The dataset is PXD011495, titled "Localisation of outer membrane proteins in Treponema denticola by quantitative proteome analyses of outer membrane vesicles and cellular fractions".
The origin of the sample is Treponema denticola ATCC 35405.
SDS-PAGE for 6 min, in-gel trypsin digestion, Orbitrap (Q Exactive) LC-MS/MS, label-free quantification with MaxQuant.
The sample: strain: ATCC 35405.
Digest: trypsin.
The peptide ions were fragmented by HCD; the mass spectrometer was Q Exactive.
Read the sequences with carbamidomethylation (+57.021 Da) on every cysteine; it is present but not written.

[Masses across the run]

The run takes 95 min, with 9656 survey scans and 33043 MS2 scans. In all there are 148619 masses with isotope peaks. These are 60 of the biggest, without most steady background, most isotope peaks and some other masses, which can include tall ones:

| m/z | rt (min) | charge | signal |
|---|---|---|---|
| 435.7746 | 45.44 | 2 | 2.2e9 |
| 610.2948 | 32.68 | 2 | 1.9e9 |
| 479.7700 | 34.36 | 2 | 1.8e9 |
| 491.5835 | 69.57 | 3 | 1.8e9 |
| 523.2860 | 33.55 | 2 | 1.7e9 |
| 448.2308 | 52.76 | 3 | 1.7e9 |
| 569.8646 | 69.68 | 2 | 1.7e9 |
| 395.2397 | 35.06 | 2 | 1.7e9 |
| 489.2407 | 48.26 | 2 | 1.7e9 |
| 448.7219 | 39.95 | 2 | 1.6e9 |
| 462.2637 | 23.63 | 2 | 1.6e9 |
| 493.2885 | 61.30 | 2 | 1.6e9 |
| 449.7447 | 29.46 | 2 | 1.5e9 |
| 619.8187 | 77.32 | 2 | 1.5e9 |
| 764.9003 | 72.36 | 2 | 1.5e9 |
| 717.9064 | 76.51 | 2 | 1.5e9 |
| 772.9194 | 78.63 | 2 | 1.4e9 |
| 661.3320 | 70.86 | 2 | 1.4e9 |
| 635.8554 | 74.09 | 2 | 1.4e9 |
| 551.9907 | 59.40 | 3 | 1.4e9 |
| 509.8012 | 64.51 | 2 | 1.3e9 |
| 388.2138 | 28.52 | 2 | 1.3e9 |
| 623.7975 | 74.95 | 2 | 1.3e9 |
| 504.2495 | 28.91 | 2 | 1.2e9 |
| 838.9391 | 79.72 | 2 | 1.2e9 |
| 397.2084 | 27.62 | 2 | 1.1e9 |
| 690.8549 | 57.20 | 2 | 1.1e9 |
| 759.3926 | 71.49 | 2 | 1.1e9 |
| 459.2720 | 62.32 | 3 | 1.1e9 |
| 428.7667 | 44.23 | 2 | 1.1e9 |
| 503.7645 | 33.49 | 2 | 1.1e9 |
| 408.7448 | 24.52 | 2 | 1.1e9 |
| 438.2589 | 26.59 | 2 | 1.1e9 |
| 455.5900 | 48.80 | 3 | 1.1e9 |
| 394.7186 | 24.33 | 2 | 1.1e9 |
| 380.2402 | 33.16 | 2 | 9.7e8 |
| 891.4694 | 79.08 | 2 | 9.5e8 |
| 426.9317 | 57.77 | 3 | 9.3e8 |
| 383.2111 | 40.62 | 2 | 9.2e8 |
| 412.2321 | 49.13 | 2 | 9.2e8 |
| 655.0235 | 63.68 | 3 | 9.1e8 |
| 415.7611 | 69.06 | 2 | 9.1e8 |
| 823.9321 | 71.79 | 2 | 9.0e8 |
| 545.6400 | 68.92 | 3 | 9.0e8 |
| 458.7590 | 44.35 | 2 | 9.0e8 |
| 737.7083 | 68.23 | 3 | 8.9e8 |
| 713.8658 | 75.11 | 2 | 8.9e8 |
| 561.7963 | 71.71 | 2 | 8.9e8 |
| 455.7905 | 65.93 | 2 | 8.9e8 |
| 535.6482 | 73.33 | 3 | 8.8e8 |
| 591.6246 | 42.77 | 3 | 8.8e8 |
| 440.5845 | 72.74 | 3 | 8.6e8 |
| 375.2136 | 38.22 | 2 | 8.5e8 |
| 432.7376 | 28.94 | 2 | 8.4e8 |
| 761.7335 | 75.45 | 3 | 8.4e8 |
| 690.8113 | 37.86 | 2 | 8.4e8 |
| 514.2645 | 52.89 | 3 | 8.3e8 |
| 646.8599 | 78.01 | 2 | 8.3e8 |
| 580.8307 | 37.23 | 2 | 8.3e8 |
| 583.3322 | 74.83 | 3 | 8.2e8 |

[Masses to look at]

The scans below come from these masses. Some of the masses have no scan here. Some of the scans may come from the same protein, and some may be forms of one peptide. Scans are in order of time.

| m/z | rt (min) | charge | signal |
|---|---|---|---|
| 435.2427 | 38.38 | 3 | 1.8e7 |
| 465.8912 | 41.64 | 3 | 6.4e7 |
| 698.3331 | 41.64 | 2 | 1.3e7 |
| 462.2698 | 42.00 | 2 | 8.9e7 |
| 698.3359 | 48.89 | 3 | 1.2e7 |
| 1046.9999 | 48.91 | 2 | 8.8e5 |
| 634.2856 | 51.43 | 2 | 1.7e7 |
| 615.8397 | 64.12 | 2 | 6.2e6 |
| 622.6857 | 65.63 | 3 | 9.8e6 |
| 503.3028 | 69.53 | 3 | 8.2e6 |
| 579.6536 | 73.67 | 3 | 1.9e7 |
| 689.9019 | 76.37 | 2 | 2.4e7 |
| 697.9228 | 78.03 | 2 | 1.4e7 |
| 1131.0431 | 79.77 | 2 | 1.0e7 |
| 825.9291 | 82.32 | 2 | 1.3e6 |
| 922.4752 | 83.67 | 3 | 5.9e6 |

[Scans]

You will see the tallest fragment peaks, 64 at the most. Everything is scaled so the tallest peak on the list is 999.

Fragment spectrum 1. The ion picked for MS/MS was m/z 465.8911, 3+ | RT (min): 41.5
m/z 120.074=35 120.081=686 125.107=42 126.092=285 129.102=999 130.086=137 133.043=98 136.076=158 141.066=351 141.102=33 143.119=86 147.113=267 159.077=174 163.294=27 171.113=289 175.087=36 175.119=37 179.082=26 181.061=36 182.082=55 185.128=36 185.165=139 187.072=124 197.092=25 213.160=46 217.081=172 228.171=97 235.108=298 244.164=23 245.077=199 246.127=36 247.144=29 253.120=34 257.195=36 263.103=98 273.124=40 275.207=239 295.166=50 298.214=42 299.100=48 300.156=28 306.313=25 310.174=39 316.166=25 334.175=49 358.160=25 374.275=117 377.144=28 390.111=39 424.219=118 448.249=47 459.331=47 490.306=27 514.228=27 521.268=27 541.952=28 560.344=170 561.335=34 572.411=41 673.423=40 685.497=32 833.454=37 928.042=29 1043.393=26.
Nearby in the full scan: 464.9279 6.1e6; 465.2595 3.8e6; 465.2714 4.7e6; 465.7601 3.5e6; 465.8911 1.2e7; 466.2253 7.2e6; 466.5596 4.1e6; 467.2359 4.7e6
Annotation:
imm(F)	120.081
y1-18	129.102
y1-17	130.086
imm(C(cam))	133.043
y1	147.113
a2	159.077
b2	187.072
y2-18	257.195
y2	275.207
internal-IAD	300.156
y3	374.275
internal-FDN	377.144
internal-DNC	390.111
y5	560.344
y6	673.423
y7	833.454
Suggested sequence: ADFDNCIADVKK
Reliability: 0.95
From: Elongation factor G (TDE_0947, Q73P52)

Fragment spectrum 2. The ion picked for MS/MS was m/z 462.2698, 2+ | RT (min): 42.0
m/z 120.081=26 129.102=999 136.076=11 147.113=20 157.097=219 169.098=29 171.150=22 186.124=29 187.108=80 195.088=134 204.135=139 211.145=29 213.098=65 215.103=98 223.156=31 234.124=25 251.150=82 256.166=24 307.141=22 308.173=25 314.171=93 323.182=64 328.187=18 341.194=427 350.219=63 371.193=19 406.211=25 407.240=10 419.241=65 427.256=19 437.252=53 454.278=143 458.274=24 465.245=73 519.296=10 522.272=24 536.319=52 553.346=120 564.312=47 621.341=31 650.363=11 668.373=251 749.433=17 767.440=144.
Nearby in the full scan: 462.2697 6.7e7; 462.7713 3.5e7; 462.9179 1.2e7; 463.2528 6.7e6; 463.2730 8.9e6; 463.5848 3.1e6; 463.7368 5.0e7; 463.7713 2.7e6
Annotation:
a2	129.102
y1	147.113
b2	157.097
y2-18	186.124
y2-17	187.108
internal-HG	195.088
y2	204.135
internal-VD	215.103
internal-LH-28	223.156
internal-LH	251.150
b3	256.166
internal-LHG	308.173
internal-VVD	314.171
y3-18	323.182
internal-DVL	328.187
y3	341.194
internal-VLH	350.219
b4	371.193
internal-VLHG	407.240
internal-VDVL	427.256
y4-17	437.252
y4	454.278
internal-DVLH	465.245
y5-17	536.319
y5	553.346
y6-18	650.363
y6	668.373
y7-18	749.433
y7	767.440
Suggested sequence: GVVDVLHGK
Reliability: 0.99
From: Elongation factor G (TDE_0947, Q73P52)

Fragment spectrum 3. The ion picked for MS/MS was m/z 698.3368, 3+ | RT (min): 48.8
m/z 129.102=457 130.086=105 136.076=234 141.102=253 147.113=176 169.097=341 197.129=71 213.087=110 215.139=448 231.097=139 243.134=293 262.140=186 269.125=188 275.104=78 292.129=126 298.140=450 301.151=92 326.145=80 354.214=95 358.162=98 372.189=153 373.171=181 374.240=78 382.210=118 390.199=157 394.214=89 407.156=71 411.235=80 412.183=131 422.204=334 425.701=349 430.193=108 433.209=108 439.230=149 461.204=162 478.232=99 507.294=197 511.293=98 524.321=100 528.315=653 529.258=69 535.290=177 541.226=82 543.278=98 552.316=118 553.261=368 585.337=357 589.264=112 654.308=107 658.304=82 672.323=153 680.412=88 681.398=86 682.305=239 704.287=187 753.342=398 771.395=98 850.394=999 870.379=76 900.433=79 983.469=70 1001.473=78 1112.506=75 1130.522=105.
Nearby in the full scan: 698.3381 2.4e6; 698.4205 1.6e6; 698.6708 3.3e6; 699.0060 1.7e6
Annotation:
y1-18	129.102
y1-17	130.086
imm(Y)	136.076
internal-PA-28	141.102
y1	147.113
internal-PA	169.097
internal-ET-18	213.087
a2	215.139
internal-ET	231.097
b2	243.134
y2	262.140
internal-YQ	292.129
internal-PAE	298.140
internal-DGK	301.151
b3	358.162
y3-18	372.189
y3-17	373.171
y3	390.199
internal-YQD	407.156
y7(2+)	425.701
internal-EDGK	430.193
internal-PAEY	461.204
b5	543.278
y4	553.261
internal-PAEYQ	589.264
b6-18	654.308
b6	672.323
y5	682.305
internal-PAEYQD	704.287
y6	753.342
b7	771.395
y7	850.394
b8	900.433
b9-18	983.469
b9	1001.473
b10-18	1112.506
b10	1130.522
Suggested sequence: IEDGKEVETEIPAEYQDK
Reliability: 0.99
From: Elongation factor G (TDE_0947, Q73P52)

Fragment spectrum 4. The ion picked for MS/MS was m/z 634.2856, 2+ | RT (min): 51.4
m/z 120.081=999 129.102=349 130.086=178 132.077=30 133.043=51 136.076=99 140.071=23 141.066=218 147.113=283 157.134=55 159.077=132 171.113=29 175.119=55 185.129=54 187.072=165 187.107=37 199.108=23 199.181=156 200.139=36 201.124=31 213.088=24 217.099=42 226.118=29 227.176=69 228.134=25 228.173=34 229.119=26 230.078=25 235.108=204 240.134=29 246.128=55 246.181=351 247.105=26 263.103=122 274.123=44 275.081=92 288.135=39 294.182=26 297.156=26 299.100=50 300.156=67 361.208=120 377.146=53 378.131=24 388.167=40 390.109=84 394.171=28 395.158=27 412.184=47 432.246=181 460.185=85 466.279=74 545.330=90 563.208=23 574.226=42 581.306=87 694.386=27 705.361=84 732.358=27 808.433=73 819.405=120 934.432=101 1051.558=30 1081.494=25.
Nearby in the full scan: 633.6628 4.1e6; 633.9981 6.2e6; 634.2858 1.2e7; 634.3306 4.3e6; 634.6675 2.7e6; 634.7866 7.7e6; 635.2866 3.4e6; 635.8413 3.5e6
Compared with scan 1, this peptide measures about 128.09 Da lighter. Shared peaks include that scan's b2 and y1. Shifted by that mass: scan 1's y3 to 246.181 (y2 here), y5 to 432.246 (y4 here), y6 to 545.330 (y5 here), y7 to 705.361 (y6 here).
Annotation:
imm(F)	120.081
y1-18	129.102
y1-17	130.086
imm(C(cam))	133.043
y1	147.113
internal-IA-28	157.134
a2	159.077
internal-IA	185.129
b2	187.072
y2-18	228.173
internal-DN	230.078
internal-DF-28	235.108
internal-CI-28	246.128
y2	246.181
internal-DF	263.103
internal-CI	274.123
internal-NC	275.081
internal-IAD	300.156
y3	361.208
internal-FDN	377.146
internal-DFD	378.131
internal-NCI	388.167
internal-DNC	390.109
y4	432.246
internal-CIAD	460.185
y5	545.330
b5	563.208
y6	705.361
y7	819.405
y8	934.432
y9	1081.494
Suggested sequence: ADFDNCIADVK
Reliability: 0.99
From: Elongation factor G (TDE_0947, Q73P52)

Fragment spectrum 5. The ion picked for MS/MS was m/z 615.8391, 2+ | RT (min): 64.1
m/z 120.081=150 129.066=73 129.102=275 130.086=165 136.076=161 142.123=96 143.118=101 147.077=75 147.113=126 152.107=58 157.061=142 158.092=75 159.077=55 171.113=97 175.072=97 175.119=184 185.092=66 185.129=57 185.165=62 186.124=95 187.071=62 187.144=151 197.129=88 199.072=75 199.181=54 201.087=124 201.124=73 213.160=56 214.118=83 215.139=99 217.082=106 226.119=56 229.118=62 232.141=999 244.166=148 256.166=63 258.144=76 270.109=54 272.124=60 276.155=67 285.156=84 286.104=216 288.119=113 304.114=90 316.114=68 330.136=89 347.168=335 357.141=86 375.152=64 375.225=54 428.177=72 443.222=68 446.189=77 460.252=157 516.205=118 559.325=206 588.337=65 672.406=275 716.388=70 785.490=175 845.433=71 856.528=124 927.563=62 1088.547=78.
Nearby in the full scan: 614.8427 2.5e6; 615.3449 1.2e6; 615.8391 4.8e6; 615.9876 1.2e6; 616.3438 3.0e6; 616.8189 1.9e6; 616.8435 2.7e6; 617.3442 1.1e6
Annotation:
a2	147.077
b2-18	157.061
y1-17	158.092
b2	175.072
y1	175.119
internal-AL	185.129
internal-IV-28	185.165
internal-SE-18	199.072
internal-EA	201.087
internal-LD-28	201.124
internal-IV	213.160
internal-SE	217.082
internal-LD	229.118
y2	232.141
internal-AAL	256.166
internal-SEA-18	270.109
internal-EAA	272.124
b3-18	286.104
internal-SEA	288.119
b3	304.114
y3	347.168
b4-18	357.141
b4	375.152
b5-18	428.177
y4-17	443.222
b5	446.189
y4	460.252
y5	559.325
y6	672.406
y7	785.490
y8	856.528
y9	927.563
Suggested sequence: SSEAALIVLDGR
Reliability: 0.99
From: Elongation factor G (TDE_0947, Q73P52)

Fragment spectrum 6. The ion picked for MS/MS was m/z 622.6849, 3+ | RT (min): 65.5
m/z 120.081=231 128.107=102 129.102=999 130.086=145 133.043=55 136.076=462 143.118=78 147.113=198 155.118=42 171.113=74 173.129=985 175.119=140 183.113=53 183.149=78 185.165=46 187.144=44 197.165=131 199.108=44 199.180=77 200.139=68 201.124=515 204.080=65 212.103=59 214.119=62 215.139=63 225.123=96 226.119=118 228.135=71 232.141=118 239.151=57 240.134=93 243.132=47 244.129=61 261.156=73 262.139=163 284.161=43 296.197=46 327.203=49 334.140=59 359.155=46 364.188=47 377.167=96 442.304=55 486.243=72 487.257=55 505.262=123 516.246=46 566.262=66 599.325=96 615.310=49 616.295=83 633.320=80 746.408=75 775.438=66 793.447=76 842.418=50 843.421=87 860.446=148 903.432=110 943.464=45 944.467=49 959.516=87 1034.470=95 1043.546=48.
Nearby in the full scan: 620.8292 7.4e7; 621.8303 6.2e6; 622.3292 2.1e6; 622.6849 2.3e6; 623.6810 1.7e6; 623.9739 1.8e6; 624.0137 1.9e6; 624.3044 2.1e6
Annotation:
y1-18	129.102
y1-17	130.086
imm(Y)	136.076
y1	147.113
y2-18	244.129
y2	262.139
internal-LVN	327.203
y3-18	359.155
internal-SIY	364.188
y3	377.167
b4	442.304
y4	505.262
y5-18	615.310
y5-17	616.295
y5	633.320
y6	746.408
b7-18	775.438
b7	793.447
y7-17	843.421
y7	860.446
y8	959.516
Suggested sequence: KISIYSTLVNLQKDDK as its M+1 isotope
Reliability: 0.99
From: Elongation factor G (TDE_0947, Q73P52)

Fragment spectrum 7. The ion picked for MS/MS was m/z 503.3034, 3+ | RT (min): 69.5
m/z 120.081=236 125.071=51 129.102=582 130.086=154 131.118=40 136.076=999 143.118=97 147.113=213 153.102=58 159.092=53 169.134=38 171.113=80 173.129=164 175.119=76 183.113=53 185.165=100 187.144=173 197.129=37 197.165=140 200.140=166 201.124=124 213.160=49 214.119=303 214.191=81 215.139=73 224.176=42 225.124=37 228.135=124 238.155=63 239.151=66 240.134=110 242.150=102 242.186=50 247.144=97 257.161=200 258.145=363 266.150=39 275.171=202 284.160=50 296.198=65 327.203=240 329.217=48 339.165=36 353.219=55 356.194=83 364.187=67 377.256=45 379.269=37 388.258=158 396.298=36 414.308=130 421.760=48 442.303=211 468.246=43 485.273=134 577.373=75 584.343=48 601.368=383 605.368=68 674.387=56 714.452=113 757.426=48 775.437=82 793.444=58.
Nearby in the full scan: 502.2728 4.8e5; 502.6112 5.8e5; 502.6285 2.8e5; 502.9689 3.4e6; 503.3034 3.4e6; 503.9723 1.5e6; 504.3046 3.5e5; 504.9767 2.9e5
Annotation:
y1-18	129.102
y1-17	130.086
imm(Y)	136.076
y1	147.113
internal-IS-28	173.129
internal-IS-18	183.113
internal-LV-28	185.165
internal-TL-28	187.144
internal-TL-18	197.129
internal-NL-28	200.140
internal-IS	201.124
internal-LV	213.160
internal-VN	214.119
a2	214.191
internal-TL	215.139
b2-18	224.176
internal-NL	228.135
internal-LQ	242.150
b2	242.186
y2-18	257.161
y2-17	258.145
y2	275.171
internal-LVN	327.203
b3	329.217
internal-NLQ	356.194
internal-SIY	364.187
y3	388.258
a4	414.308
b4	442.303
y4-17	485.273
a5	577.373
y5-17	584.343
y5	601.368
b5	605.368
b6-18	674.387
y6	714.452
b7-18	775.437
b7	793.444
Suggested sequence: KISIYSTLVNLQK as its M+1 isotope
Reliability: 0.99
From: Elongation factor G (TDE_0947, Q73P52)

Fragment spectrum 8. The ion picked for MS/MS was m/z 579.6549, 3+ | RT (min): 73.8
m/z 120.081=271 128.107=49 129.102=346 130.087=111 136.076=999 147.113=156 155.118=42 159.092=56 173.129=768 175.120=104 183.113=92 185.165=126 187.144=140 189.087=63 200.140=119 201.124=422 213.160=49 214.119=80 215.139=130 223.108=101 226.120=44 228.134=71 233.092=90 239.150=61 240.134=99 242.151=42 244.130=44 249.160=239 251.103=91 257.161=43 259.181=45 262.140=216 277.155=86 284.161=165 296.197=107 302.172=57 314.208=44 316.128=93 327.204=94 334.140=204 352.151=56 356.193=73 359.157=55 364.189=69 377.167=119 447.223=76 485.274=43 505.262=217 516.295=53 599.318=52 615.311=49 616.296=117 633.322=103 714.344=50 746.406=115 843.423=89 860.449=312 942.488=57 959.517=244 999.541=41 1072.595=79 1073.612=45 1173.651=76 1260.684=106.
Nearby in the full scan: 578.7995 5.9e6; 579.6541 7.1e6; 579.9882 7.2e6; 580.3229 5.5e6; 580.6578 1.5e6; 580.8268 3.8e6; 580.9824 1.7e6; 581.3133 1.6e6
Annotation:
y1-18	129.102
y1-17	130.087
imm(Y)	136.076
y1	147.113
a2	173.129
b2-18	183.113
internal-LV-28	185.165
internal-TL-28	187.144
y3(2+)	189.087
internal-NL-28	200.140
b2	201.124
internal-LV	213.160
internal-VN	214.119
internal-TL	215.139
internal-YS-28	223.108
internal-NL	228.134
internal-YS-18	233.092
internal-LQ	242.151
y2-18	244.130
internal-IY-28	249.160
internal-YS	251.103
internal-QK	257.161
y2	262.140
internal-IY	277.155
internal-STL-18	284.161
b3-18	296.197
internal-STL	302.172
b3	314.208
internal-LVN	327.204
internal-YST-18	334.140
internal-YST	352.151
internal-NLQ	356.193
y3-18	359.157
internal-SIY	364.189
y3	377.167
internal-LQKD	485.274
y4	505.262
y5-18	615.311
y5-17	616.296
y5	633.322
y6	746.406
y7-17	843.423
y7	860.449
y8-17	942.488
y8	959.517
y9	1072.595
y10	1173.651
y11	1260.684
Suggested sequence: ISIYSTLVNLQKDDK
Reliability: 0.99
From: Elongation factor G (TDE_0947, Q73P52)

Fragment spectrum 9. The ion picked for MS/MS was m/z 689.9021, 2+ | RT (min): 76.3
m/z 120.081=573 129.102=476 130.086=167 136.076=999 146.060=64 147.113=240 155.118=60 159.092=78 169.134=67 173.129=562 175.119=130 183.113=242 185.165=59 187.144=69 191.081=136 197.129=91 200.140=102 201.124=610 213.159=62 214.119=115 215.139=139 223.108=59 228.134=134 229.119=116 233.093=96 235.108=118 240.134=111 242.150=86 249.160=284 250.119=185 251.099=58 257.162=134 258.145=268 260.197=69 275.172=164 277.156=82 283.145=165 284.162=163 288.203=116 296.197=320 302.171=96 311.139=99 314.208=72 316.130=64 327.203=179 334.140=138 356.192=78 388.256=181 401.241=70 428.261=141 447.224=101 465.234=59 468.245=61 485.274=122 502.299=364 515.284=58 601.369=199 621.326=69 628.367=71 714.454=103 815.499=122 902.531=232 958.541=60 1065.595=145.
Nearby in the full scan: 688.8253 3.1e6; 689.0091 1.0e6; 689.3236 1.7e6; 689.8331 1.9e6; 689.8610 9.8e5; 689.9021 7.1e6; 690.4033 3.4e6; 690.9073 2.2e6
Against scan 8, this peptide measures about 358.15 Da lighter. The peaks in common include scan 8's b2, b3 and y1. Shifted by that mass: that scan's y5 to 275.172 (y2 here), y6 to 388.256 (y3 here), y7 to 502.299 (y4 here), y8 to 601.369 (y5 here), y9 to 714.454 (y6 here).
Annotation:
y1-18	129.102
y1-17	130.086
imm(Y)	136.076
y1	147.113
a2	173.129
b2-18	183.113
internal-LV-28	185.165
internal-TL-28	187.144
internal-TL-18	197.129
internal-NL-28	200.140
b2	201.124
internal-LV	213.159
internal-VN	214.119
internal-TL	215.139
internal-NL	228.134
internal-LQ	242.150
internal-IY-28	249.160
y2-18	257.162
y2-17	258.145
y2	275.172
internal-IY	277.156
internal-STL-18	284.162
b3-18	296.197
internal-STL	302.171
b3	314.208
internal-LVN	327.203
internal-NLQ	356.192
y3	388.256
internal-STLV	401.241
internal-IYST	465.234
y4-17	485.274
y4	502.299
y5	601.369
y6	714.454
y7	815.499
y8	902.531
y9	1065.595
Suggested sequence: ISIYSTLVNLQK
Reliability: 0.99
From: Elongation factor G (TDE_0947, Q73P52)

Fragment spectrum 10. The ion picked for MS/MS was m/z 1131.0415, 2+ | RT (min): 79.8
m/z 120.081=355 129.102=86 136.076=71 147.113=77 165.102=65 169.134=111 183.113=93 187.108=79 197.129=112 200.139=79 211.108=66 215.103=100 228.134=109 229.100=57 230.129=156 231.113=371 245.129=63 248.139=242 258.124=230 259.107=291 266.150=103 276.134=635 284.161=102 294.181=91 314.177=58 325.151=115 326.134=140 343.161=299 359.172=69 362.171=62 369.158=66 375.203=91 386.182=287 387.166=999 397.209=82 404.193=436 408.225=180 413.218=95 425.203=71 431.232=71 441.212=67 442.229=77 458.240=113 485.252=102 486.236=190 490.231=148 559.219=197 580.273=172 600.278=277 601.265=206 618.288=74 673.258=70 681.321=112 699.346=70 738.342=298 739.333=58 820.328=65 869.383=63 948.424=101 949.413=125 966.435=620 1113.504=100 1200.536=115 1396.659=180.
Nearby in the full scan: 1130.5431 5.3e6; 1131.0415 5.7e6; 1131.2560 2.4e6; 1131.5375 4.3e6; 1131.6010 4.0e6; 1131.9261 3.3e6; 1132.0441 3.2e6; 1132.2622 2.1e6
Annotation:
imm(F)	120.081
y1-18	129.102
y1	147.113
internal-PV-28	169.134
internal-VS	187.108
internal-PV	197.129
internal-QV-28	200.139
internal-VD	215.103
internal-QV	228.134
internal-PM	229.100
internal-FP	245.129
a2	248.139
b2-18	258.124
b2-17	259.107
internal-PVS-18	266.150
b2	276.134
internal-PVS	284.161
y2	294.181
internal-QVD	343.161
internal-DVF	362.171
internal-FQV	375.203
b3-18	386.182
b3-17	387.166
b3	404.193
y3	408.225
internal-FPVS	431.232
internal-QVDV	442.229
b4-18	485.252
b4-17	486.236
internal-FQVD	490.231
internal-PMGTGD	559.219
y5	580.273
b5-18	600.278
b5-17	601.265
b5	618.288
y6	681.321
b6-18	699.346
y7	738.342
y8	869.383
y9-18	948.424
y9-17	949.413
y9	966.435
y10	1113.504
y11	1200.536
y13	1396.659
Suggested sequence: QFQVDVFPVSFPMGTGDNFK as its M+1 isotope
Reliability: 0.99
From: Elongation factor G (TDE_0947, Q73P52)

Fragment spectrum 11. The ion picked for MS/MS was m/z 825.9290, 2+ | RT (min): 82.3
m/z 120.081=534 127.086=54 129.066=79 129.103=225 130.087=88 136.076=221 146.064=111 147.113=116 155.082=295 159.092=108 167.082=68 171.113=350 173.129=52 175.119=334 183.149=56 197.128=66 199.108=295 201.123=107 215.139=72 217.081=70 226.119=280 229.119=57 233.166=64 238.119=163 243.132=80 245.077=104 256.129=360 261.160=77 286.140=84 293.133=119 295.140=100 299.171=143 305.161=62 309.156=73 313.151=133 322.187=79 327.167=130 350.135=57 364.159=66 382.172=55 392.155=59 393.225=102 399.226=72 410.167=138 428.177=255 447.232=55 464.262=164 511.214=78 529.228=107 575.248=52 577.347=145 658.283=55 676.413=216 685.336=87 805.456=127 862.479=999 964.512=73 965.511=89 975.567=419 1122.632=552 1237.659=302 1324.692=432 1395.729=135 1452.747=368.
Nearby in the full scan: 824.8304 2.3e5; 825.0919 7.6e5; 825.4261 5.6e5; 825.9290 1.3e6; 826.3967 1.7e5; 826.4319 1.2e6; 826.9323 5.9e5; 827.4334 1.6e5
Annotation:
imm(F)	120.081
internal-PG-28	127.086
internal-GA	129.066
internal-PG	155.082
a2	171.113
y1	175.119
b2	199.108
internal-EV-28	201.123
internal-PGA	226.119
internal-EV	229.119
internal-FI-28	233.166
b3-18	238.119
b3	256.129
internal-FI	261.160
internal-GEV	286.140
a4	299.171
y2-17	305.161
b4-18	309.156
internal-PGAS	313.151
y2	322.187
b4	327.167
internal-SDF	350.135
y3	393.225
internal-IGEV	399.226
internal-PGASD	428.177
y4-17	447.232
y4	464.262
b6-18	511.214
b6	529.228
internal-PGASDF	575.248
y5	577.347
b7-18	658.283
y6	676.413
y7	805.456
y8	862.479
y9	975.567
y10	1122.632
y11	1237.659
y12	1324.692
y13	1395.729
y14	1452.747
Suggested sequence: TPGASDFIGEVIAAFR
Reliability: 0.99
From: Elongation factor G (TDE_0947, Q73P52)

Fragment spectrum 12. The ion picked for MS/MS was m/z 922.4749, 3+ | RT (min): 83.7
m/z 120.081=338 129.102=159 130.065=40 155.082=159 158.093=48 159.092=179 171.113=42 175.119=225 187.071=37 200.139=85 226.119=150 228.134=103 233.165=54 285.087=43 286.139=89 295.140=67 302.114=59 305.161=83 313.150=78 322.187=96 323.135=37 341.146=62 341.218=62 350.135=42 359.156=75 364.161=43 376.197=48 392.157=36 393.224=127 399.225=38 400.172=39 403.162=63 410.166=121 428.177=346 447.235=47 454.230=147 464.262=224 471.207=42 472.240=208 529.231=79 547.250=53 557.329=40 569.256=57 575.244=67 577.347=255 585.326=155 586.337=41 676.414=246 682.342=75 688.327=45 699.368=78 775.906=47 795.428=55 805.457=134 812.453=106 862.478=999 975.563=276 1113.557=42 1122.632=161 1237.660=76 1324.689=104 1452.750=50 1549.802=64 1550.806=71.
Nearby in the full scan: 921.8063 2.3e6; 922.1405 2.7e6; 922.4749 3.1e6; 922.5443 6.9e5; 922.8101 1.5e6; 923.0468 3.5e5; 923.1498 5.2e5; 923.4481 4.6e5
Annotation:
imm(F)	120.081
internal-PG	155.082
y1-17	158.093
imm(W)	159.092
internal-IG	171.113
y1	175.119
internal-GE	187.071
internal-IN-28	200.139
internal-PGA	226.119
internal-IN	228.134
internal-GEV	286.139
internal-WD	302.114
y2-17	305.161
internal-PGAS	313.150
y2	322.187
b3-18	341.146
internal-LIN	341.218
internal-SDF	350.135
b3	359.156
y3-17	376.197
y3	393.224
internal-IGEV	399.225
internal-WDT	403.162
internal-PGASD	428.177
y4-17	447.235
b4-18	454.230
y4	464.262
b4	472.240
a5	557.329
internal-PGASDF	575.244
y5	577.347
b5	585.326
y6	676.414
b6-17	682.342
b6	699.368
b7-17	795.428
y7	805.457
b7	812.453
y8	862.478
y9	975.563
b9	1113.557
y10	1122.632
y11	1237.660
y12	1324.689
y14	1452.750
y15	1549.802
y15+i	1550.806
Suggested sequence: DDKLINIWDTPGASDFIGEVIAAFR as its M+2 isotope
Reliability: 0.99
From: Elongation factor G (TDE_0947, Q73P52)

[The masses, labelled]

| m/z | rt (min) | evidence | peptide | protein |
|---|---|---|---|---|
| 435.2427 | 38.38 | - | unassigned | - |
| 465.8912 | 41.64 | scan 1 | ADFDNCIADVKK | Elongation factor G (Q73P52) |
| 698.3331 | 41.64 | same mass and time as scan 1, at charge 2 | ADFDNCIADVKK | Elongation factor G (Q73P52) |
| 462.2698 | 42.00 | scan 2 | GVVDVLHGK | Elongation factor G (Q73P52) |
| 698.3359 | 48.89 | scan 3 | IEDGKEVETEIPAEYQDK | Elongation factor G (Q73P52) |
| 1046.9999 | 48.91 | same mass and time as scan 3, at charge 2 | IEDGKEVETEIPAEYQDK | Elongation factor G (Q73P52) |
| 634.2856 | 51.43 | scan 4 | ADFDNCIADVK | Elongation factor G (Q73P52) |
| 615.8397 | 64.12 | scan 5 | SSEAALIVLDGR | Elongation factor G (Q73P52) |
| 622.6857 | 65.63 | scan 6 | KISIYSTLVNLQKDDK as its M+1 isotope | Elongation factor G (Q73P52) |
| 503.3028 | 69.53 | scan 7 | KISIYSTLVNLQK as its M+1 isotope | Elongation factor G (Q73P52) |
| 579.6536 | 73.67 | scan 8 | ISIYSTLVNLQKDDK | Elongation factor G (Q73P52) |
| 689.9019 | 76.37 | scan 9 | ISIYSTLVNLQK | Elongation factor G (Q73P52) |
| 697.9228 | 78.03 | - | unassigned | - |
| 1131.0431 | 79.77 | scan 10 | QFQVDVFPVSFPMGTGDNFK as its M+1 isotope | Elongation factor G (Q73P52) |
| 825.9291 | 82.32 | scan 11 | TPGASDFIGEVIAAFR | Elongation factor G (Q73P52) |
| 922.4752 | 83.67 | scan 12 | DDKLINIWDTPGASDFIGEVIAAFR as its M+2 isotope | Elongation factor G (Q73P52) |

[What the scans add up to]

- Scans 1, 2, 3, 4, 5, 6, 7, 8, 9, 10, 11 and 12: 12 peptides of Elongation factor G (TDE_0947, Q73P52). These scans cover residues 58-107, 140-180 and 184-201 of its 692 residues.